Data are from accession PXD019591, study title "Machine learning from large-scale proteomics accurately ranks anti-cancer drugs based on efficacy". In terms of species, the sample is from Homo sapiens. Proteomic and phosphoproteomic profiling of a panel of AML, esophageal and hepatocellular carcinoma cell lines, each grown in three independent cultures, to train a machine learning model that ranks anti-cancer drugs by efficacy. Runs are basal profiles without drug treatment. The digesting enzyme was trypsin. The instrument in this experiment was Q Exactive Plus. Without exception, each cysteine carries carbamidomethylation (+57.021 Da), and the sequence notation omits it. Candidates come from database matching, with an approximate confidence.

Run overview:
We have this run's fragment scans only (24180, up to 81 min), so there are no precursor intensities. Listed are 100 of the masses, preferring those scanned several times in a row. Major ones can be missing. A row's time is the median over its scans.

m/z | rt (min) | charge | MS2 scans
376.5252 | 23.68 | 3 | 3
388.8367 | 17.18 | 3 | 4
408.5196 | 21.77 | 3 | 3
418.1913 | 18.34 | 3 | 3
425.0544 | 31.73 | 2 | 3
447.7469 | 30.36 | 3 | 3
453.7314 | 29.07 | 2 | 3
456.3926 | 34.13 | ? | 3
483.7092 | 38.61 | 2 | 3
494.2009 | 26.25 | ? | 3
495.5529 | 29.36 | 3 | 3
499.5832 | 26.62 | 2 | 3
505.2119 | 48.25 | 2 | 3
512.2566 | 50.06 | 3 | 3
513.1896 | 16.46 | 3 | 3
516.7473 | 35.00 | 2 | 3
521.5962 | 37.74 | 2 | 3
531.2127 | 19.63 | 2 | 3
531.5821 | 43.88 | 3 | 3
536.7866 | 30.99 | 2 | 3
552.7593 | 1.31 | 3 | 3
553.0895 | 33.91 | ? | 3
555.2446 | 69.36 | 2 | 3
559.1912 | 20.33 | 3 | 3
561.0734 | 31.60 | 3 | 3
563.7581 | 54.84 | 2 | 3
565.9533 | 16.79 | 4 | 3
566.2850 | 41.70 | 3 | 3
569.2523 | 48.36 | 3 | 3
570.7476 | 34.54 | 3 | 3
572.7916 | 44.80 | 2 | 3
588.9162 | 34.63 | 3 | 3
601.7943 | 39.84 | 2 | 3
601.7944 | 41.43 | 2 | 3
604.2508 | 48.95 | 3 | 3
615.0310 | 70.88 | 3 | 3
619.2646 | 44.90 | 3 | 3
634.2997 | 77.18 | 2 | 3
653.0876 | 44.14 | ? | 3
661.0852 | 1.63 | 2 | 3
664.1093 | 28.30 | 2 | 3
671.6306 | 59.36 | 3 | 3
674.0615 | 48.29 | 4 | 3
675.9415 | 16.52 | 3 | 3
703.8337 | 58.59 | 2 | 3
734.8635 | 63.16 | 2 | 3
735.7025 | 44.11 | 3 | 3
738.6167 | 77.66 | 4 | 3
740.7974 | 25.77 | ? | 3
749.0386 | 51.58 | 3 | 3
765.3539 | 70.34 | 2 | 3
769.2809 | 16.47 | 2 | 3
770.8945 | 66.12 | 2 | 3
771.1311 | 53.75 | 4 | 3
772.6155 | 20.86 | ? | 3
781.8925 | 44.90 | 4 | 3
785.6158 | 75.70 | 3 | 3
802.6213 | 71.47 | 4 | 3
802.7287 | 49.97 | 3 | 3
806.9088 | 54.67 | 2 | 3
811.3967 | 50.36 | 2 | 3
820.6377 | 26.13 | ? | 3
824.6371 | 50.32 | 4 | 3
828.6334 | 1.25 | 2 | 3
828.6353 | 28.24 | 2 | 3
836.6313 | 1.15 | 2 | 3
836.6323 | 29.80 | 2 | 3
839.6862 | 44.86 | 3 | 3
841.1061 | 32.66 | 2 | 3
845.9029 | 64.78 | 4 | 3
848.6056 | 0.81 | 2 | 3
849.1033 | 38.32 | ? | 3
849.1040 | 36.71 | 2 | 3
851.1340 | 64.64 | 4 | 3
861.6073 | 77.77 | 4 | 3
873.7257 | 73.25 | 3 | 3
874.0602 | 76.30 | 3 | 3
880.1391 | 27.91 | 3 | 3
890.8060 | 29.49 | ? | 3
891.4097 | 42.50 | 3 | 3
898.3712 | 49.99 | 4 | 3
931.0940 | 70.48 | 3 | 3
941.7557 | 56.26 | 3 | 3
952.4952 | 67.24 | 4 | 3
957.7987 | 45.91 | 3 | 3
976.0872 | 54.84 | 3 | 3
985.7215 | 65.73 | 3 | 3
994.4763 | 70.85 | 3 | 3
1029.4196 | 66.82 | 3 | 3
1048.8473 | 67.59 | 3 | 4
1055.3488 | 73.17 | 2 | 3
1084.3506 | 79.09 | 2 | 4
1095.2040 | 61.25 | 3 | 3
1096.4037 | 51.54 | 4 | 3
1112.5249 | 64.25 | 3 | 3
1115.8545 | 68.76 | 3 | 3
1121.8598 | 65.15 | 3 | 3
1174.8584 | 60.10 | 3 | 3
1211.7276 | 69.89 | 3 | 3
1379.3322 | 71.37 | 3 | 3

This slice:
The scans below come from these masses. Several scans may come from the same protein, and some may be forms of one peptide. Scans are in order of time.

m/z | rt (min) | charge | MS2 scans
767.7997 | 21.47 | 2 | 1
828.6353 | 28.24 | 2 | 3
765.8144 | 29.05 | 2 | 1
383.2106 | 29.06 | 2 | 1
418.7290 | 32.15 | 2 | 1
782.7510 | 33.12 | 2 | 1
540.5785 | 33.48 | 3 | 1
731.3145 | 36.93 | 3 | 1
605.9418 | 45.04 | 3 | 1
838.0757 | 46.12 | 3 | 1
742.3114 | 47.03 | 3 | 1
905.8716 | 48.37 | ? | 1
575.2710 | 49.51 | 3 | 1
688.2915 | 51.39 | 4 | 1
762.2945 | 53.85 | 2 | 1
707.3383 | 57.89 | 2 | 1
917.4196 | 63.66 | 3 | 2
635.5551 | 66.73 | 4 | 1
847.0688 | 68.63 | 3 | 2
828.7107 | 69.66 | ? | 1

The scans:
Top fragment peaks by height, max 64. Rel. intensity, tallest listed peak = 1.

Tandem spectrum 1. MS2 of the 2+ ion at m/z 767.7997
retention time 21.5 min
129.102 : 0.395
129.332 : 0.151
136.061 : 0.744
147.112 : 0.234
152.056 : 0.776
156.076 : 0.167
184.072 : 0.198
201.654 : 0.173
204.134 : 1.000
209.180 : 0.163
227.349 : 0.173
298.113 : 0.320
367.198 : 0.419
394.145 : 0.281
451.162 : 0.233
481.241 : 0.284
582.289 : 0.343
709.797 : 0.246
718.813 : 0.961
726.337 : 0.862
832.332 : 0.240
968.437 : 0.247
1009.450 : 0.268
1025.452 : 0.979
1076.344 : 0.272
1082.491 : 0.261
Peak labels:
- 129.102: y1-H2O
- 147.112: y1
- 184.072: b3-H3PO4
- 204.134: y2
- 298.113: b5-H3PO4
- 367.198: y3
- 481.241: y4
- 582.289: y5
- 718.813: prec-H3PO4++
- 726.337: y7
- 968.437: y10
- 1025.452: y11
- 1082.491: y12
Proposed sequence: GS[+79.9663]GGGGGGGGQGSTNYGK (prob. 99%)
From: Isoform 3 of Heterogeneous nuclear ribonucleoprotein A/B (HNRNPAB, Q99729-3)

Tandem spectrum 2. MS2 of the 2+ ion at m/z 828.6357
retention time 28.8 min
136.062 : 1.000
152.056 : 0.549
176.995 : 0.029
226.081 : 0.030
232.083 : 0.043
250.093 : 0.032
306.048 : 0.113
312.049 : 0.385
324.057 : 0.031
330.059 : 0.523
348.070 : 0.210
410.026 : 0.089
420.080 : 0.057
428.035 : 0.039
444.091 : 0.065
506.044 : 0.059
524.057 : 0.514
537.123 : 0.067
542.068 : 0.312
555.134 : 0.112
Peak labels: none
Proposed sequence: not identified

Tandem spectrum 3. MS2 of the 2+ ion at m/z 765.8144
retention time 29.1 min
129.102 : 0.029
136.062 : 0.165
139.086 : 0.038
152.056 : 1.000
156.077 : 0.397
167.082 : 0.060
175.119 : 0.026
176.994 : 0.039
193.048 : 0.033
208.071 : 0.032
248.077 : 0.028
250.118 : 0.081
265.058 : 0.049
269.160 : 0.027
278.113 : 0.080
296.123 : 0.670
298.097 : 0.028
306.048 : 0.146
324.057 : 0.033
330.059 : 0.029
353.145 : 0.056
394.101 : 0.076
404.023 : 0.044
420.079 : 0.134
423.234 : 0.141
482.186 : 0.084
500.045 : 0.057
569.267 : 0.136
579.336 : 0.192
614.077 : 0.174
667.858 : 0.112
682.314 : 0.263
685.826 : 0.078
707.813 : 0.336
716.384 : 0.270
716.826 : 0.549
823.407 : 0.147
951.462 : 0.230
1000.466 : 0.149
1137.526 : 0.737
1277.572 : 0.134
Peak labels:
- 156.077: y1
- 167.082: b2-H3PO4
- 265.058: b2
- 269.160: y2
- 296.123: b3-H3PO4
- 353.145: b4-H3PO4
- 394.101: b3
- 423.234: y4
- 482.186: b5-H3PO4
- 569.267: y10++
- 579.336: y5
- 682.314: y12++
- 716.826: prec-H3PO4++
- 823.407: y7
- 951.462: y8
- 1137.526: y10
- 1277.572: b12-H3PO4
Proposed sequence: S[+79.9663]PEGEQEDRPGLH (prob. 99%)
From: Lymphocyte-specific protein 1 (LSP1, P33241)

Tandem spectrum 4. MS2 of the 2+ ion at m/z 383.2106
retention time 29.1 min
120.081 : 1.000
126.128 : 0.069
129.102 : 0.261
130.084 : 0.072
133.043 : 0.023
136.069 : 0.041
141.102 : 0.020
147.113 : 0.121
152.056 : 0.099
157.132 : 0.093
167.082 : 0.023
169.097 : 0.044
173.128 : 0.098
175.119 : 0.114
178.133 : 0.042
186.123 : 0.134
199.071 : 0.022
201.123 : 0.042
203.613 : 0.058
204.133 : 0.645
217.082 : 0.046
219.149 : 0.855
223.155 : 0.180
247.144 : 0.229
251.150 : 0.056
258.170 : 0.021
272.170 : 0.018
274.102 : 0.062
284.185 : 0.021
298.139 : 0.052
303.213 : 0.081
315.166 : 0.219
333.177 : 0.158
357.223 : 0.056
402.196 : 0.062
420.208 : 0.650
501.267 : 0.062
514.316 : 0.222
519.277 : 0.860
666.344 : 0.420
Peak labels:
- 120.081: imm F
- 129.102: y1-H2O
- 130.084: y1-NH3
- 147.113: y1
- 186.123: y2-H2O
- 199.071: SE-H2O internal
- 204.133: y2
- 217.082: SE internal
- 219.149: a2
- 247.144: b2
- 274.102: SEG internal
- 315.166: y3-H2O
- 333.177: y3
- 402.196: y4-H2O
- 420.208: y4
- 501.267: y5-H2O
- 519.277: y5
- 666.344: y6
Proposed sequence: VFVSEGK (prob. 99%)
From: Coronin-1A (CORO1A, P31146)

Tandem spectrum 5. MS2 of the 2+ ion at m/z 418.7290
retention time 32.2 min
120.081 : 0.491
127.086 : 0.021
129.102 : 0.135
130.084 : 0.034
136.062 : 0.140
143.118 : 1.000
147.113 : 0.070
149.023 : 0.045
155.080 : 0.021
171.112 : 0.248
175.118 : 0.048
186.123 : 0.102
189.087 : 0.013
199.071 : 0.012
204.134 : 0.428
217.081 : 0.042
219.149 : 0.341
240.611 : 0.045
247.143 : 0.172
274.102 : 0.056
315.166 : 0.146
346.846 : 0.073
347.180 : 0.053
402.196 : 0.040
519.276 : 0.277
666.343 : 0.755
Against scan 4, the neutral mass is about 71.04 Da heavier. The peaks in common include that scan's y1, y2, y5 and y6.
Peak labels:
- 120.081: imm F
- 129.102: y1-H2O
- 130.084: y1-NH3
- 143.118: a2
- 147.113: y1
- 171.112: b2
- 186.123: y2-H2O
- 189.087: SE-CO internal
- 199.071: SE-H2O internal
- 204.134: y2
- 217.081: SE internal
- 219.149: VF-CO internal
- 247.143: VF internal
- 274.102: SEG internal
- 315.166: y3-H2O
- 402.196: y4-H2O
- 519.276: y5
- 666.343: y6
Proposed sequence: AVFVSEGK (prob. 95%)
From: Coronin-1A (CORO1A, P31146)

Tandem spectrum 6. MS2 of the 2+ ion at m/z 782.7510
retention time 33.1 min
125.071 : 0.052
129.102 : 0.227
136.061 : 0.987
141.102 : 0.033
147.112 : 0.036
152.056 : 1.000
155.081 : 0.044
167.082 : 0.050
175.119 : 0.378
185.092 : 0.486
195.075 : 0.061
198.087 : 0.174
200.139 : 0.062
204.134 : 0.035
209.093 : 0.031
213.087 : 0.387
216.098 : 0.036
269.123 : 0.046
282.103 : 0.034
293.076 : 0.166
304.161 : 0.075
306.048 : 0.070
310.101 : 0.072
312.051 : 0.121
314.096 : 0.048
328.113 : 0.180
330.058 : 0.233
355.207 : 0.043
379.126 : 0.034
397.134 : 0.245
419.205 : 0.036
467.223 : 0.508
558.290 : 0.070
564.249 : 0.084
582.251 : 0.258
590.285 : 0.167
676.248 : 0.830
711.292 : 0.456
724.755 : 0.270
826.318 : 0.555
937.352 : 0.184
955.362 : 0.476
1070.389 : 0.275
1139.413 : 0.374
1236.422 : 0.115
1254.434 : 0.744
Peak labels:
- 175.119: y1
- 185.092: a2
- 195.075: b2-H2O
- 213.087: b2
- 304.161: y2
- 310.101: b3-H2O
- 328.113: b3
- 397.134: b4-H3PO4
- 467.223: y3
- 582.251: y4
- 676.248: y11-H3PO4++
- 711.292: y5
- 826.318: y6
- 937.352: y7-H2O
- 955.362: y7
- 1070.389: y8
- 1139.413: y9-H3PO4
- 1254.434: y10-H3PO4
Proposed sequence: DPDS[+79.9663]DEDEDYER (prob. 99%)
From: Splicing factor 45 (RBM17, Q96I25)

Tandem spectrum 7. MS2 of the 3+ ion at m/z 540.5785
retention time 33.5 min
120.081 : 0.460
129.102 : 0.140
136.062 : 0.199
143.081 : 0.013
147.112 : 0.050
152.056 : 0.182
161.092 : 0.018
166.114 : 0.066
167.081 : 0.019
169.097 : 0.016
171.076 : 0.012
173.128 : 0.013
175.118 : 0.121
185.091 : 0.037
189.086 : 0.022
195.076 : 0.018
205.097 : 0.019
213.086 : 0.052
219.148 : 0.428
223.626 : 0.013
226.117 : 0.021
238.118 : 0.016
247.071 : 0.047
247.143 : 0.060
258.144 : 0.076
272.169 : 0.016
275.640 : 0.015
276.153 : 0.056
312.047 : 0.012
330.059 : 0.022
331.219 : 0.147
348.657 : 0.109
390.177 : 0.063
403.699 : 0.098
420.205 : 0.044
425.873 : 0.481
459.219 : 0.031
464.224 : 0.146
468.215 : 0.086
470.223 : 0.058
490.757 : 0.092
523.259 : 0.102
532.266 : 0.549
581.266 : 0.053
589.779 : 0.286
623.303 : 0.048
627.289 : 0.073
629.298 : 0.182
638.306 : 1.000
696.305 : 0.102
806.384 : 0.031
Peak labels:
- 120.081: imm F
- 166.114: y2++
- 175.118: y1
- 185.091: PD-CO internal
- 213.086: PD internal
- 219.148: a2
- 223.626: y3++
- 247.143: b2
- 258.144: KE internal
- 331.219: y2
- 403.699: y7-H3PO4++
- 459.219: b4
- 468.215: y8-H3PO4++
- 470.223: PDKE internal
- 532.266: y9-H3PO4++
- 589.779: y10-H3PO4++
- 638.306: y11-H3PO4++
- 806.384: y7-H3PO4
Proposed sequence: FVPDKEFS[+79.9663]GSDRR (prob. 50%); or FVPDKEFSGS[+79.9663]DRR (prob. 50%)
Too few site-determining ions to place the modification firmly.
From: SNW domain-containing protein 1 (SNW1, Q13573)

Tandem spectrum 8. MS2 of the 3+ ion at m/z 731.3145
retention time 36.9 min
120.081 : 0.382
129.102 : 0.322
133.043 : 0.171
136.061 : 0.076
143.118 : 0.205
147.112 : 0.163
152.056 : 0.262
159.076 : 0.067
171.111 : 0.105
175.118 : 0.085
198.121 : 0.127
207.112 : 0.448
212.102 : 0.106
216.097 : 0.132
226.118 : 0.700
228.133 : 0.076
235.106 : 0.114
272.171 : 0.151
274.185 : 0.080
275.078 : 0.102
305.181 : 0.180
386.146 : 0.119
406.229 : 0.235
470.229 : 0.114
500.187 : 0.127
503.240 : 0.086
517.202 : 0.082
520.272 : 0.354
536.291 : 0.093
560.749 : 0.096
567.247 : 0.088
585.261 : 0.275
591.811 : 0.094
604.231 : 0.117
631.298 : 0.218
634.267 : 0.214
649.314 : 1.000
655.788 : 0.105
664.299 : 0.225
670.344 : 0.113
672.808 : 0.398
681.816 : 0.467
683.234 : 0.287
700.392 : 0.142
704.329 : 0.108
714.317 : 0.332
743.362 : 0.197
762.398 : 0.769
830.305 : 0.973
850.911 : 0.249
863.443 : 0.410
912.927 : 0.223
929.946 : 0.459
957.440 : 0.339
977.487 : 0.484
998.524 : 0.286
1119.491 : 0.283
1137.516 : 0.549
Peak labels:
- 120.081: imm F
- 129.102: y1-H2O
- 133.043: imm C(cam)
- 147.112: y1
- 159.076: TG internal
- 198.121: b2-H3PO4
- 216.097: SQ internal
- 226.118: PQ internal
- 275.078: CN internal
- 305.181: y3
- 386.146: PQC internal
- 406.229: y4
- 470.229: b5-H3PO4
- 500.187: PQCN internal
- 503.240: y5-NH3
- 520.272: y5
- 560.749: y10-NH3++
- 585.261: b6-H3PO4
- 631.298: y6-H2O
- 649.314: y6
- 672.808: y12-H2O++
- 681.816: y12++
- 683.234: b6
- 714.317: PQCNTI internal
- 762.398: y7
- 830.305: b7
- 863.443: y8
- 957.440: b9-H3PO4
- 977.487: y9
- 1137.516: y10
Proposed sequence: KS[+79.9663]GSQDFPQCNTIENTGTK (prob. 70%); or KSGS[+79.9663]QDFPQCNTIENTGTK (prob. 30%)
Too few site-determining ions to place the modification firmly.
From: Protein ITPRID2 (ITPRID2, P28290)

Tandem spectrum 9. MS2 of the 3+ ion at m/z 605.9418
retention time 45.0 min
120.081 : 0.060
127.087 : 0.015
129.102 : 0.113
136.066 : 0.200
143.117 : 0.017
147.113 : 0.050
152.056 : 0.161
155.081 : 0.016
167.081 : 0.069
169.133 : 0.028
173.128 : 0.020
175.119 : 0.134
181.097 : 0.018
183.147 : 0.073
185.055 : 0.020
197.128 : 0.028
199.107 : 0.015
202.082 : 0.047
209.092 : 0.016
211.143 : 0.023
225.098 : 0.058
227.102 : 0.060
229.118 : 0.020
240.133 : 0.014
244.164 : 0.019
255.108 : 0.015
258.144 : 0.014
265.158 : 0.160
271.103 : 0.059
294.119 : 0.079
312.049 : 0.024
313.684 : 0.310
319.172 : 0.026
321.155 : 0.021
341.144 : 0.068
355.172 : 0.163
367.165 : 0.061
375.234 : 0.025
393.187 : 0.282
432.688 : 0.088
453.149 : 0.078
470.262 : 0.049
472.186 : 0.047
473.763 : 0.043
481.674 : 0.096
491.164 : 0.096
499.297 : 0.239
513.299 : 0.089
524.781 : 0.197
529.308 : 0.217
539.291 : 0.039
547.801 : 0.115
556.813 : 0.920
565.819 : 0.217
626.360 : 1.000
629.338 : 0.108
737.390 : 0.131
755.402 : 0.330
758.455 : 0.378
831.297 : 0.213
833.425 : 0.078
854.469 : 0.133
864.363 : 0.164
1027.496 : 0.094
Peak labels:
- 169.133: VP-CO internal
- 175.119: y1
- 197.128: VP internal
- 199.107: PE-CO internal
- 209.092: PE-H2O internal
- 211.143: PL internal
- 225.098: b2
- 227.102: PE internal
- 229.118: VE internal
- 240.133: LSG-H2O internal
- 258.144: LSG internal
- 265.158: y5++
- 294.119: b3-H3PO4
- 313.684: y6++
- 319.172: y3
- 341.144: PEN internal
- 367.165: b7-H3PO4++
- 393.187: b4-H3PO4
- 432.688: b8-H3PO4++
- 472.186: PENM internal
- 481.674: b8++
- 491.164: b4
- 529.308: y5
- 626.360: y6
- 737.390: y7-H2O
- 755.402: y7
- 831.297: b7
- 854.469: y8
- 864.363: b8-H3PO4
Proposed sequence: SHS[+79.9663]VPENMVEPPLSGR (prob. 95%); or S[+79.9663]HSVPENMVEPPLSGR (prob. 5%)
Too few site-determining ions to place the modification firmly.
From: Pleckstrin homology domain-containing family G member 3 (PLEKHG3, A1L390)

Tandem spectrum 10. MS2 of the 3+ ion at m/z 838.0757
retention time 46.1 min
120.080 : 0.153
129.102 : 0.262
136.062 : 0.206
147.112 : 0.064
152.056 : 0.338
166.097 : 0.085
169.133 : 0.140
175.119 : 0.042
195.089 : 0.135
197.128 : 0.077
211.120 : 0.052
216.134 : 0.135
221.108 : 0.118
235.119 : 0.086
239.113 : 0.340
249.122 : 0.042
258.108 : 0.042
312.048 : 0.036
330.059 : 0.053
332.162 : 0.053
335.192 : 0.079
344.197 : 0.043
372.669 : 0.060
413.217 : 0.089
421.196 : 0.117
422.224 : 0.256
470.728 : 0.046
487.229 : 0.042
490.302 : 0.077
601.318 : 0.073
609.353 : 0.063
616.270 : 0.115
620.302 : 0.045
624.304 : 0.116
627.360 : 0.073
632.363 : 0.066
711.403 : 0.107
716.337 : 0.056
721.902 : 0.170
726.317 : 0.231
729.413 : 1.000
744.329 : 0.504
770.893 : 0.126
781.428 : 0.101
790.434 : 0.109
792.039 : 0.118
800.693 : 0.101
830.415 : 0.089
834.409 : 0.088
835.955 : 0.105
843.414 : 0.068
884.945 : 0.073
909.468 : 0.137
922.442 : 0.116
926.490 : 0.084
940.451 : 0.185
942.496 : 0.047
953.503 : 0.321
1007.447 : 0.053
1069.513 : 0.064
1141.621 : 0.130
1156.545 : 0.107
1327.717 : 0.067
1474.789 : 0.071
Peak labels:
- 120.080: imm F
- 129.102: y1-H2O
- 147.112: y1
- 169.133: PV-CO internal
- 197.128: PV internal
- 211.120: a2
- 216.134: y2-H2O
- 239.113: b2
- 249.122: TF internal
- 258.108: EQ internal
- 335.192: y3
- 344.197: PVF internal
- 372.669: b6++
- 421.196: b7++
- 422.224: y4
- 470.728: b8++
- 487.229: b4
- 616.270: b5
- 620.302: y11++
- 632.363: y6
- 711.403: y7-H2O
- 716.337: a6
- 726.317: b6-H2O
- 729.413: y7
- 744.329: b6
- 835.955: y16-H3PO4++
- 843.414: b15-H3PO4++
- 884.945: y16++
- 922.442: b8-H2O
- 926.490: y9-H3PO4
- 940.451: b8
- 1007.447: y9-NH3
- 1069.513: b9-H2O
- 1141.621: y11-H3PO4
- 1156.545: b10-H2O
- 1327.717: y13-H3PO4
- 1474.789: y14-H3PO4
Proposed sequence: HTTFEQPVFSVSKQS[+79.9663]PPISTSK (prob. 95%)
From: Dual specificity protein kinase TTK (TTK, P33981)

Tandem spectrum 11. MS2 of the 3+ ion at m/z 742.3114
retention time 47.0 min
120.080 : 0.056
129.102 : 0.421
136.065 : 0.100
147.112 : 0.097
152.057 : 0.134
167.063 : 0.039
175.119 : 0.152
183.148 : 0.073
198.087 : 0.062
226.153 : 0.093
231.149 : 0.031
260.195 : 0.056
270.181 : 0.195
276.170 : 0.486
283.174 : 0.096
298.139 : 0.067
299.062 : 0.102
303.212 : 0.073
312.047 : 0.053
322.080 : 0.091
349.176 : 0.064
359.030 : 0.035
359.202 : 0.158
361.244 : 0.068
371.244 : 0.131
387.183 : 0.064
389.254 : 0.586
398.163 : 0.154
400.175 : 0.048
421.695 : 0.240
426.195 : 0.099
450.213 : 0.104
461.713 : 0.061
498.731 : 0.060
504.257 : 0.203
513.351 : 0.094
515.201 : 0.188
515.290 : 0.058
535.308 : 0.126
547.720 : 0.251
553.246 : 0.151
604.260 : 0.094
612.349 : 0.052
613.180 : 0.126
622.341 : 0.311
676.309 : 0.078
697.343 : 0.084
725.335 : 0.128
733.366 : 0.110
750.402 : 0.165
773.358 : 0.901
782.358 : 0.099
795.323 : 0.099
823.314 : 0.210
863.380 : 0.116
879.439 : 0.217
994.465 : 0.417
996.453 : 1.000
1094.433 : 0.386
Peak labels:
- 129.102: y1-H2O
- 147.112: y1
- 260.195: y2
- 361.244: y3
- 515.201: b4-H3PO4
- 535.308: y5
- 613.180: b4
- 622.341: y6
- 725.335: b6-H3PO4
- 733.366: y7-NH3
- 750.402: y7
- 782.358: b7-H3PO4
- 795.323: a6
- 823.314: b6
- 879.439: y8
- 994.465: y9
Proposed sequence: DCRT[+79.9663]PLGAS[+79.9663]LDEQSSSTLK (prob. 99%)
From: Protein ITPRID2 (ITPRID2, P28290)

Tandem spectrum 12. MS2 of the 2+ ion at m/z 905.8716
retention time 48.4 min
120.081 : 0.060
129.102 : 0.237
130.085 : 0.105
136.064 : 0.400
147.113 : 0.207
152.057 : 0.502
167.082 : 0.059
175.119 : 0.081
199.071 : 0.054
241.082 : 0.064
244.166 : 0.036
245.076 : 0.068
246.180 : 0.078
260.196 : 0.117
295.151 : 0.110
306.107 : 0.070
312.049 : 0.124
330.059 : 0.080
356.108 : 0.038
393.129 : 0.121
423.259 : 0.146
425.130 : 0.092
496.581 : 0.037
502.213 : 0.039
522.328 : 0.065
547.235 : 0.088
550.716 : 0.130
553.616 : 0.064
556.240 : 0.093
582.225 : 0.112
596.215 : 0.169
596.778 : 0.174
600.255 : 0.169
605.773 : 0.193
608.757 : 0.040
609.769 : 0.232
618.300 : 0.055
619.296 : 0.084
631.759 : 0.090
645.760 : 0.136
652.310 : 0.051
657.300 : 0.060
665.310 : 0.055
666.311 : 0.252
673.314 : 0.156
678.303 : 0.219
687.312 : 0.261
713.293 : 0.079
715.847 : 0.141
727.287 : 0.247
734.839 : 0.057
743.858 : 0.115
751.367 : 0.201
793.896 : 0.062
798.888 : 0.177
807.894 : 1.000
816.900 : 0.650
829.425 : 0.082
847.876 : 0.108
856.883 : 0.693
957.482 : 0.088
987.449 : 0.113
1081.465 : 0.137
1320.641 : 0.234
Peak labels:
- 120.081: imm F
- 129.102: y1-H2O
- 130.085: y1-NH3
- 147.113: y1
- 260.196: y2
- 393.129: b3-H3PO4
- 423.259: y3
- 522.328: y4
- 645.760: b11-H3PO4++
- 652.310: y11-NH3++
- 727.287: b12-H3PO4++
- 829.425: y6
- 856.883: prec-H3PO4++
- 957.482: y8
- 1320.641: y11
Proposed sequence: S[+79.9663]RS[+79.9663]PHEAGFCVYLK (prob. 99%)
From: RNA-binding protein 12 (RBM12, Q9NTZ6)

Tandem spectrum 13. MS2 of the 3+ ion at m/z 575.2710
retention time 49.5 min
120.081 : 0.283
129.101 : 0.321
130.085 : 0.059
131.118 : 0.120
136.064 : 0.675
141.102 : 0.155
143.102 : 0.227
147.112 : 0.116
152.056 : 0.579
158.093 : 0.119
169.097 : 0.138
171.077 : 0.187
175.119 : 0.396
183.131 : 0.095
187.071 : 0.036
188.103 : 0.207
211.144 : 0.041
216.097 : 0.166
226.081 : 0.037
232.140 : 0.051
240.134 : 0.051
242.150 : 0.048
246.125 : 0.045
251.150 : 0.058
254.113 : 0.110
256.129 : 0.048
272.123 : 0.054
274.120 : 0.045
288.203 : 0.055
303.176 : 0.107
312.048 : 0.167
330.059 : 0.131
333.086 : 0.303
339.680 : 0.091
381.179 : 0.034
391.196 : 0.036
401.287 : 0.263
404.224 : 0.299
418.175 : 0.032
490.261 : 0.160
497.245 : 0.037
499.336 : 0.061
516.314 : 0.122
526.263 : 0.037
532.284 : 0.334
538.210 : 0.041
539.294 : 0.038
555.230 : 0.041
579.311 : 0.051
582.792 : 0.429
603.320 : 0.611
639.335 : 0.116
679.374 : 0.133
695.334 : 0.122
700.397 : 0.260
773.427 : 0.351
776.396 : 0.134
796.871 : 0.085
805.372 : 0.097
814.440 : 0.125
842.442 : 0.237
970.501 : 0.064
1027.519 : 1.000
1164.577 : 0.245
Peak labels:
- 158.093: y1-NH3
- 175.119: y1
- 188.103: a2
- 216.097: b2
- 232.140: y2
- 242.150: GLA internal
- 256.129: PAS internal
- 303.176: y3
- 404.224: y4
- 532.284: y5
- 603.320: y6
- 773.427: y8
- 796.871: y16-NH3++
Proposed sequence: NTPASAS[+79.9663]LEGLAQTAGR (prob. 70%); or NTPAS[+79.9663]ASLEGLAQTAGR (prob. 30%)
Too few site-determining ions to place the modification firmly.
From: Transmembrane protein 237 (TMEM237, Q96Q45)

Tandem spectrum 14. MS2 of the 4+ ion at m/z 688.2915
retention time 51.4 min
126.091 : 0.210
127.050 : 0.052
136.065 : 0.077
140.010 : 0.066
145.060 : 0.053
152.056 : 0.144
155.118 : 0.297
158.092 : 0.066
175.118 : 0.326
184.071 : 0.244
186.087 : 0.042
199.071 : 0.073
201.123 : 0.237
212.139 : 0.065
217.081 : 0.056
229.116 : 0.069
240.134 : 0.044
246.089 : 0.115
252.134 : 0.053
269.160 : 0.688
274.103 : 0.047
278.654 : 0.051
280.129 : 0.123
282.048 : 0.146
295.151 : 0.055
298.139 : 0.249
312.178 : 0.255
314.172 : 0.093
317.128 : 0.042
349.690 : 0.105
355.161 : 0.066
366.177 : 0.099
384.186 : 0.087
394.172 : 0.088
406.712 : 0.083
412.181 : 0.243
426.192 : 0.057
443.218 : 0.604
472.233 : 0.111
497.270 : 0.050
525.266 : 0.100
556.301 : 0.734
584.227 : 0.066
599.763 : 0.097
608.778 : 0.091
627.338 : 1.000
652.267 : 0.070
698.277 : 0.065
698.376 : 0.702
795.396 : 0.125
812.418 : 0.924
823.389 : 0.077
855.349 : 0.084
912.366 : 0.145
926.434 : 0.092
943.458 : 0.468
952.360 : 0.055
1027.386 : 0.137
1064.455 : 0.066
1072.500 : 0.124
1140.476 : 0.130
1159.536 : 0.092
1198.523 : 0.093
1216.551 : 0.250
Peak labels:
- 127.050: GS-H2O internal
- 145.060: GS internal
- 158.092: y1-NH3
- 175.118: y1
- 184.071: b3-H3PO4
- 186.087: NA internal
- 199.071: SE-H2O internal
- 201.123: LD-CO internal
- 217.081: SE internal
- 229.116: LD internal
- 246.089: MN internal
- 274.103: GSE internal
- 278.654: y4++
- 282.048: b3
- 295.151: y2-NH3
- 312.178: y2
- 314.172: y5++
- 317.128: MNA internal
- 349.690: y6++
- 406.712: y7++
- 412.181: b5-H3PO4
- 426.192: y3-NH3
- 443.218: y3
- 472.233: y8++
- 525.266: b6-H3PO4
- 556.301: y4
- 608.778: y11++
- 627.338: y5
- 698.376: y6
- 795.396: y7-NH3
- 812.418: y7
- 926.434: y8-NH3
- 943.458: y8
- 1064.455: y20++
- 1072.500: y9
- 1159.536: y10
- 1216.551: y11
Proposed sequence: GGS[+79.9663]LDINDGHCGTGLGSEMNAALMHR (prob. 99%)
From: GRB2-related adapter protein 2 (GRAP2, O75791)

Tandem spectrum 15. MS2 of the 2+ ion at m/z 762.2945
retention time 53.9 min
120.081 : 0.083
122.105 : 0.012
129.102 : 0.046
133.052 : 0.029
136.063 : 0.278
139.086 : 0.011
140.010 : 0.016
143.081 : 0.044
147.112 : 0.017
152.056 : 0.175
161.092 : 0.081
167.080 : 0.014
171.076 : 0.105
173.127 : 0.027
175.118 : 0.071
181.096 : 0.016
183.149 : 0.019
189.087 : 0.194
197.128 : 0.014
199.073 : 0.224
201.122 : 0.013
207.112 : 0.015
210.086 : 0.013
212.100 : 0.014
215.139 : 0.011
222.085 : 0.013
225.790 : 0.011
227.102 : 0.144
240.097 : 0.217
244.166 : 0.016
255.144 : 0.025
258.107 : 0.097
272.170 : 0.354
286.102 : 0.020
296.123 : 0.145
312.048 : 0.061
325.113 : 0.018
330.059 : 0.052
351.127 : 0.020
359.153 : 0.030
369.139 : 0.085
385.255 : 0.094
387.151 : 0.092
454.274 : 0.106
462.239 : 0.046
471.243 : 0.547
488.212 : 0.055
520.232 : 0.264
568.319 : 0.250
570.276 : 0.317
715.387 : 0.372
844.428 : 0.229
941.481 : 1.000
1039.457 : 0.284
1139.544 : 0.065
Peak labels:
- 120.081: imm F
- 161.092: a2
- 171.076: b2-H2O
- 175.118: y1
- 189.087: b2
- 227.102: EP internal
- 255.144: y2-NH3
- 258.107: b3-H3PO4
- 272.170: y2
- 385.255: y3
- 387.151: b4-H3PO4
- 454.274: y4-H3PO4
- 471.243: y8-H3PO4++
- 488.212: PEFN internal
- 520.232: y8++
- 568.319: y5-H3PO4
- 715.387: y6-H3PO4
- 844.428: y7-H3PO4
- 941.481: y8-H3PO4
- 1039.457: y8
Proposed sequence: TSS[+79.9663]EPEFNS[+79.9663]LPR (prob. 70%); or TS[+79.9663]SEPEFNS[+79.9663]LPR (prob. 20%)
Too few site-determining ions to place the modification firmly.
From: PML-RARA-regulated adapter molecule 1 (PRAM1, Q96QH2)

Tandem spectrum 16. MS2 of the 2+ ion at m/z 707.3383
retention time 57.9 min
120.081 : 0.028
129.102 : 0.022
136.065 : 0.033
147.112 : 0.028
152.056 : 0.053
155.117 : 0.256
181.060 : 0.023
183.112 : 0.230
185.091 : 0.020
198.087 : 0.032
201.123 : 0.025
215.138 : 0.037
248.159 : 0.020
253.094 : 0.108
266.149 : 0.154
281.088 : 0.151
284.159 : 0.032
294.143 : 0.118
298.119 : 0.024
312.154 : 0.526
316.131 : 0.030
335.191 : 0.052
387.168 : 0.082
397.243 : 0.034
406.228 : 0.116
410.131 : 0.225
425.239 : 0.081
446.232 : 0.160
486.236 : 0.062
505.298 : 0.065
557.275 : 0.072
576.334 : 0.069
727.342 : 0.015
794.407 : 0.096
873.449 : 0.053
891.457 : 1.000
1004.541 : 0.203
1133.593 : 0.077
Peak labels:
- 129.102: y1-H2O
- 147.112: y1
- 183.112: b2-H3PO4
- 185.091: PS internal
- 248.159: y2
- 253.094: a2
- 281.088: b2
- 298.119: PSM-H2O internal
- 312.154: b3-H3PO4
- 316.131: PSM internal
- 335.191: y3
- 387.168: PSMA internal
- 406.228: y4
- 410.131: b3
- 425.239: b4-H3PO4
- 446.232: y9++
- 486.236: PSMAV internal
- 505.298: y5
- 557.275: PSMAVA internal
- 576.334: y6
- 794.407: y8
- 873.449: y9-H2O
- 891.457: y9
- 1004.541: y10
- 1133.593: y11
Proposed sequence: S[+79.9663]IELPSMAVASTK (prob. 99%)
From: Lymphocyte-specific protein 1 (LSP1, P33241)

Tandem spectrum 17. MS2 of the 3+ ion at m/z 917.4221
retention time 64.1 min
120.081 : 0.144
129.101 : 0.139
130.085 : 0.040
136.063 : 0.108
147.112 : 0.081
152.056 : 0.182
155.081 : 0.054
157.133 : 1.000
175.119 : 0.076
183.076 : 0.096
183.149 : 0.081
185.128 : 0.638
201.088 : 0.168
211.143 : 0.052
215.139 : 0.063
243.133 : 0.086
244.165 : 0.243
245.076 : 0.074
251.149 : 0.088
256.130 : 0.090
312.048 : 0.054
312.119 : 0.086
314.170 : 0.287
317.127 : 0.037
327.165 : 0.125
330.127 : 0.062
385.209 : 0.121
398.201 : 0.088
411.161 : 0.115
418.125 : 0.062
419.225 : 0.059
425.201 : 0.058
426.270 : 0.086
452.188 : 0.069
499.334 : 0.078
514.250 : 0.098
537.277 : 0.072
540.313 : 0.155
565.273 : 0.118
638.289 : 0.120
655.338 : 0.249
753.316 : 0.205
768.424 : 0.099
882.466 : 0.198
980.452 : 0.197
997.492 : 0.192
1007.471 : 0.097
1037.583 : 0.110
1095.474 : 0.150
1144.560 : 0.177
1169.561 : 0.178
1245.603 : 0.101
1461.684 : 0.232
Peak labels:
- 120.081: imm F
- 129.101: y1-H2O
- 130.085: y1-NH3
- 147.112: y1
- 157.133: a2
- 183.076: EA-H2O internal
- 185.128: b2
- 201.088: EA internal
- 215.139: LE-CO internal
- 243.133: LE internal
- 244.165: y2
- 251.149: HL internal
- 312.119: EAE-H2O internal
- 314.170: b3
- 330.127: EAE internal
- 385.209: b4
- 411.161: y3
- 426.270: y4-H3PO4
- 452.188: DAQH internal
- 514.250: b5
- 540.313: y5-H3PO4
- 638.289: y5
- 655.338: y6-H3PO4
- 753.316: y6
- 768.424: y7-H3PO4
- 882.466: y8-H3PO4
- 997.492: y9-H3PO4
- 1095.474: y9
- 1144.560: y10-H3PO4
- 1245.603: y11-H3PO4
- 1461.684: y13-H3PO4
Proposed sequence: ALEAELDAQHLSETFDNIDNLS[+79.9663]PK (prob. 99%)
From: Adenomatous polyposis coli protein (APC, P25054)

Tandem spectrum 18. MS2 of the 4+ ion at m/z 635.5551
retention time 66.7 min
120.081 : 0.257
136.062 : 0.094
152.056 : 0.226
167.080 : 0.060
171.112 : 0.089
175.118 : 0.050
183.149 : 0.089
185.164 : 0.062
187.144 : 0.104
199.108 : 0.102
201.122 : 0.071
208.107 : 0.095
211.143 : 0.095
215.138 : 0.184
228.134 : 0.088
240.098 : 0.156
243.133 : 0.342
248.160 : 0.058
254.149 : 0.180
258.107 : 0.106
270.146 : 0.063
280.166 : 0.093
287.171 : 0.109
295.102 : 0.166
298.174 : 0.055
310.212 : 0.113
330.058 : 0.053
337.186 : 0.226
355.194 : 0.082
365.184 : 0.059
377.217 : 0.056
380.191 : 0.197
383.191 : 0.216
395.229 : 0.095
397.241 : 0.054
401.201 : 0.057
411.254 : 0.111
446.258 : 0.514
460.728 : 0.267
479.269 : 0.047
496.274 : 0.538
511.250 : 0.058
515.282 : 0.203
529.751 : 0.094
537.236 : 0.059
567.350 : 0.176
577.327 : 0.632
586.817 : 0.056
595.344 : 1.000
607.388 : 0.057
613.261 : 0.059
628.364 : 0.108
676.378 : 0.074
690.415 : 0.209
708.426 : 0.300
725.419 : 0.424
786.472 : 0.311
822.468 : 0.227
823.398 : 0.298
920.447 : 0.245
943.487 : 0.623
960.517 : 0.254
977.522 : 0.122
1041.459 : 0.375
Peak labels:
- 171.112: a2
- 183.149: PL-CO internal
- 187.144: TI-CO internal
- 199.108: b2
- 211.143: PL internal
- 215.138: TI internal
- 240.098: EQ-H2O internal
- 243.133: LE internal
- 248.160: y2
- 258.107: EQ internal
- 280.166: SPL-H2O internal
- 298.174: SPL internal
- 310.212: PLV internal
- 355.194: a4
- 365.184: b4-H2O
- 383.191: b4
- 395.229: PSPL internal
- 397.241: SPLV internal
- 401.201: LEGT internal
- 446.258: y4
- 460.728: y8++
- 496.274: b5
- 515.282: y5-H3PO4
- 567.350: a6
- 577.327: b6-H2O
- 595.344: b6
- 613.261: y5
- 628.364: y6-H3PO4
- 690.415: b7-H2O
- 708.426: b7
- 725.419: y7-H3PO4
- 822.468: y8-H3PO4
- 823.398: y7
- 920.447: y8
- 977.522: b10-H2O
Proposed sequence: TPSPLVLEGTIEQSS[+79.9663]PPLS[+79.9663]PTTK (prob. 65%); or TPSPLVLEGTIEQS[+79.9663]SPPLS[+79.9663]PTTK (prob. 25%); or TPSPLVLEGT[+79.9663]IEQSSPPLS[+79.9663]PTTK (prob. 10%)
Too few site-determining ions to place the modification firmly.
From: Lymphocyte-specific protein 1 (LSP1, P33241)

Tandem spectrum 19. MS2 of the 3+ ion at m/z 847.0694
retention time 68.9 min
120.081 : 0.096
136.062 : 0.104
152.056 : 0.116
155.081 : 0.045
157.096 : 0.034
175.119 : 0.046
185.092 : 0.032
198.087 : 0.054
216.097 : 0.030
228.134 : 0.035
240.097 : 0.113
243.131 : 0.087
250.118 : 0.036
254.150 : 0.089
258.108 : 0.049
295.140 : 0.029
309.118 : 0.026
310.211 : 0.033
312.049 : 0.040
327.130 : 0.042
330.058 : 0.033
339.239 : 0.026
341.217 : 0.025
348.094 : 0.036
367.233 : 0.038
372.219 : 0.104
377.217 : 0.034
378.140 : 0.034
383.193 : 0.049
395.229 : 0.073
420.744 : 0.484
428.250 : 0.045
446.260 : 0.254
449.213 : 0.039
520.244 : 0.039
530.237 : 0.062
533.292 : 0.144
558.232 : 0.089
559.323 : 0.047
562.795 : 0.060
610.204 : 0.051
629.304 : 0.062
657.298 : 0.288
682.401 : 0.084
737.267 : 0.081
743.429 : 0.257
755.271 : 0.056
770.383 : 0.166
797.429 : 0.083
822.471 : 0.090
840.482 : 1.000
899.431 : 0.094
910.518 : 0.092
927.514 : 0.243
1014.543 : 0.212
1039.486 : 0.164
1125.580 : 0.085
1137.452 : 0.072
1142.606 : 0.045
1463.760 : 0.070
Peak labels:
- 157.096: SP-CO internal
- 185.092: SP internal
- 198.087: QS-H2O internal
- 216.097: QS internal
- 240.097: EQ-H2O internal
- 258.108: EQ internal
- 310.211: PLV internal
- 348.094: b3-H3PO4
- 372.219: y7++
- 378.140: S[+79.9663]PL internal
- 395.229: SPPL internal
- 420.744: y8++
- 428.250: y4-H2O
- 446.260: y4
- 533.292: y5
- 558.232: b5-H3PO4
- 562.795: y11-H2O++
- 657.298: b6-H3PO4
- 737.267: b6-H2O
- 743.429: y7
- 755.271: b6
- 770.383: b7-H3PO4
- 822.471: y8-H2O
- 840.482: y8
- 899.431: b8-H3PO4
- 927.514: y9
- 1014.543: y10
- 1125.580: y11-NH3
- 1137.452: b10-H2O
- 1142.606: y11
Proposed sequence: T[+79.9663]PS[+79.9663]PLVLEGTIEQSSPPLSPTTK (prob. 99%)
From: Lymphocyte-specific protein 1 (LSP1, P33241)

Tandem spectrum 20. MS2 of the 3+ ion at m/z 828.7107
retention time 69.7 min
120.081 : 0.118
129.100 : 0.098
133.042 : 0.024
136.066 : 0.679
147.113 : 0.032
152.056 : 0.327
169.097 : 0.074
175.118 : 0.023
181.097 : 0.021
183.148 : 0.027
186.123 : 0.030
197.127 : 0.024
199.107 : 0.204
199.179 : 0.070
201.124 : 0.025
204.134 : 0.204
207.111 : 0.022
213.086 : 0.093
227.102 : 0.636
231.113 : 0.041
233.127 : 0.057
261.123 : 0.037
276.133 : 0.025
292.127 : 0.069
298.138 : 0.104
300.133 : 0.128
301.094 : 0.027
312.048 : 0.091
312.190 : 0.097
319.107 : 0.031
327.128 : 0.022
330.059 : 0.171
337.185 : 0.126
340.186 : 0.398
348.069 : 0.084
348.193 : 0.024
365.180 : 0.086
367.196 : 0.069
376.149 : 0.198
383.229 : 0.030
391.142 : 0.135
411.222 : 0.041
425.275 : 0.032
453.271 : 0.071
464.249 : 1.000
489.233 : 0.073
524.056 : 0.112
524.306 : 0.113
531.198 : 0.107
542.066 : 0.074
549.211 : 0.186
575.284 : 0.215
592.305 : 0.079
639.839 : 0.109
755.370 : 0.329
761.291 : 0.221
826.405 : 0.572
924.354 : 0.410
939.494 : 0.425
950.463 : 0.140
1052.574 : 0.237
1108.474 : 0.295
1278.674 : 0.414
Peak labels:
- 120.081: imm F
- 133.042: imm C(cam)
- 147.113: y1
- 169.097: AP internal
- 181.097: TP-H2O internal
- 186.123: y2-H2O
- 199.107: TP internal
- 204.134: y2
- 213.086: PD internal
- 227.102: PE internal
- 231.113: b2-H3PO4
- 233.127: PY-CO internal
- 261.123: PY internal
- 292.127: YQ internal
- 298.138: APE internal
- 301.094: a2
- 319.107: CGT internal
- 340.186: PEI internal
- 348.193: YIA internal
- 367.196: y3
- 376.149: PDY internal
- 391.142: b3-H3PO4
- 411.222: IAPE internal
- 453.271: PEII internal
- 464.249: y4
- 489.233: PDYI internal
- 524.306: PEIIA internal
- 549.211: b5-H3PO4
- 575.284: y5-NH3
- 592.305: y5
- 639.839: y11++
- 755.370: y6
- 761.291: b7-H3PO4
- 826.405: y7
- 924.354: b8-H3PO4
- 939.494: y8
- 1052.574: y9
- 1108.474: b10-H3PO4
- 1278.674: y11
Proposed sequence: T[+79.9663]FCGTPDYIAPEIIAYQPYGK (prob. 80%); or TFCGT[+79.9663]PDYIAPEIIAYQPYGK (prob. 20%)
Too few site-determining ions to place the modification firmly.
From: Protein kinase C alpha type (PRKCA, P17252) (or a close relative)

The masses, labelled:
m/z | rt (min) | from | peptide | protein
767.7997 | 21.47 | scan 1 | GS[+79.9663]GGGGGGGGQGSTNYGK | HNRNPAB
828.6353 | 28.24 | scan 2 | unknown | -
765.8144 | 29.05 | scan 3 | S[+79.9663]PEGEQEDRPGLH | LSP1
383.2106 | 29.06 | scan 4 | VFVSEGK | CORO1A
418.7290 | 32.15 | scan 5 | AVFVSEGK | CORO1A
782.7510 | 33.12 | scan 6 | DPDS[+79.9663]DEDEDYER | RBM17
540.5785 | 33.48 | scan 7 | FVPDKEFS[+79.9663]GSDRR (site uncertain) | SNW1
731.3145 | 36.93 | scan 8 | KS[+79.9663]GSQDFPQCNTIENTGTK (site uncertain) | ITPRID2
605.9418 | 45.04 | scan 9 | SHS[+79.9663]VPENMVEPPLSGR (site uncertain) | PLEKHG3
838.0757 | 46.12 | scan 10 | HTTFEQPVFSVSKQS[+79.9663]PPISTSK | TTK
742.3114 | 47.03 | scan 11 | DCRT[+79.9663]PLGAS[+79.9663]LDEQSSSTLK | ITPRID2
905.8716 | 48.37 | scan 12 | S[+79.9663]RS[+79.9663]PHEAGFCVYLK | RBM12
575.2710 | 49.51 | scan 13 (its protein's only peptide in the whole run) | NTPASAS[+79.9663]LEGLAQTAGR (site uncertain) | TMEM237 (rests on one peptide)
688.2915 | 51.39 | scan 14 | GGS[+79.9663]LDINDGHCGTGLGSEMNAALMHR | GRAP2
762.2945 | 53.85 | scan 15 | TSS[+79.9663]EPEFNS[+79.9663]LPR (site uncertain) | PRAM1
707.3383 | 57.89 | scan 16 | S[+79.9663]IELPSMAVASTK | LSP1
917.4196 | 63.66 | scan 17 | ALEAELDAQHLSETFDNIDNLS[+79.9663]PK | APC
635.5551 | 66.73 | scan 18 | TPSPLVLEGTIEQSS[+79.9663]PPLS[+79.9663]PTTK (site uncertain) | LSP1
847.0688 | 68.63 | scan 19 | T[+79.9663]PS[+79.9663]PLVLEGTIEQSSPPLSPTTK | LSP1
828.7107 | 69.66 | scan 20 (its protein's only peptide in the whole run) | T[+79.9663]FCGTPDYIAPEIIAYQPYGK (site uncertain) | PRKCA (or a close relative) (rests on one peptide)

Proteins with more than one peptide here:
- Scans 3, 16, 18 and 19: 3 peptides of Lymphocyte-specific protein 1 (LSP1, P33241). These scans cover residues 111-123, 175-197 and 252-264 of its 339 residues.
- Scans 4 and 5: 2 peptides of Coronin-1A (CORO1A, P31146). These scans cover residues 226-233 of its 461 residues.
- Scans 8 and 11: 2 peptides of Protein ITPRID2 (ITPRID2, P28290). These scans cover residues 84-102 and 590-608 of its 1259 residues.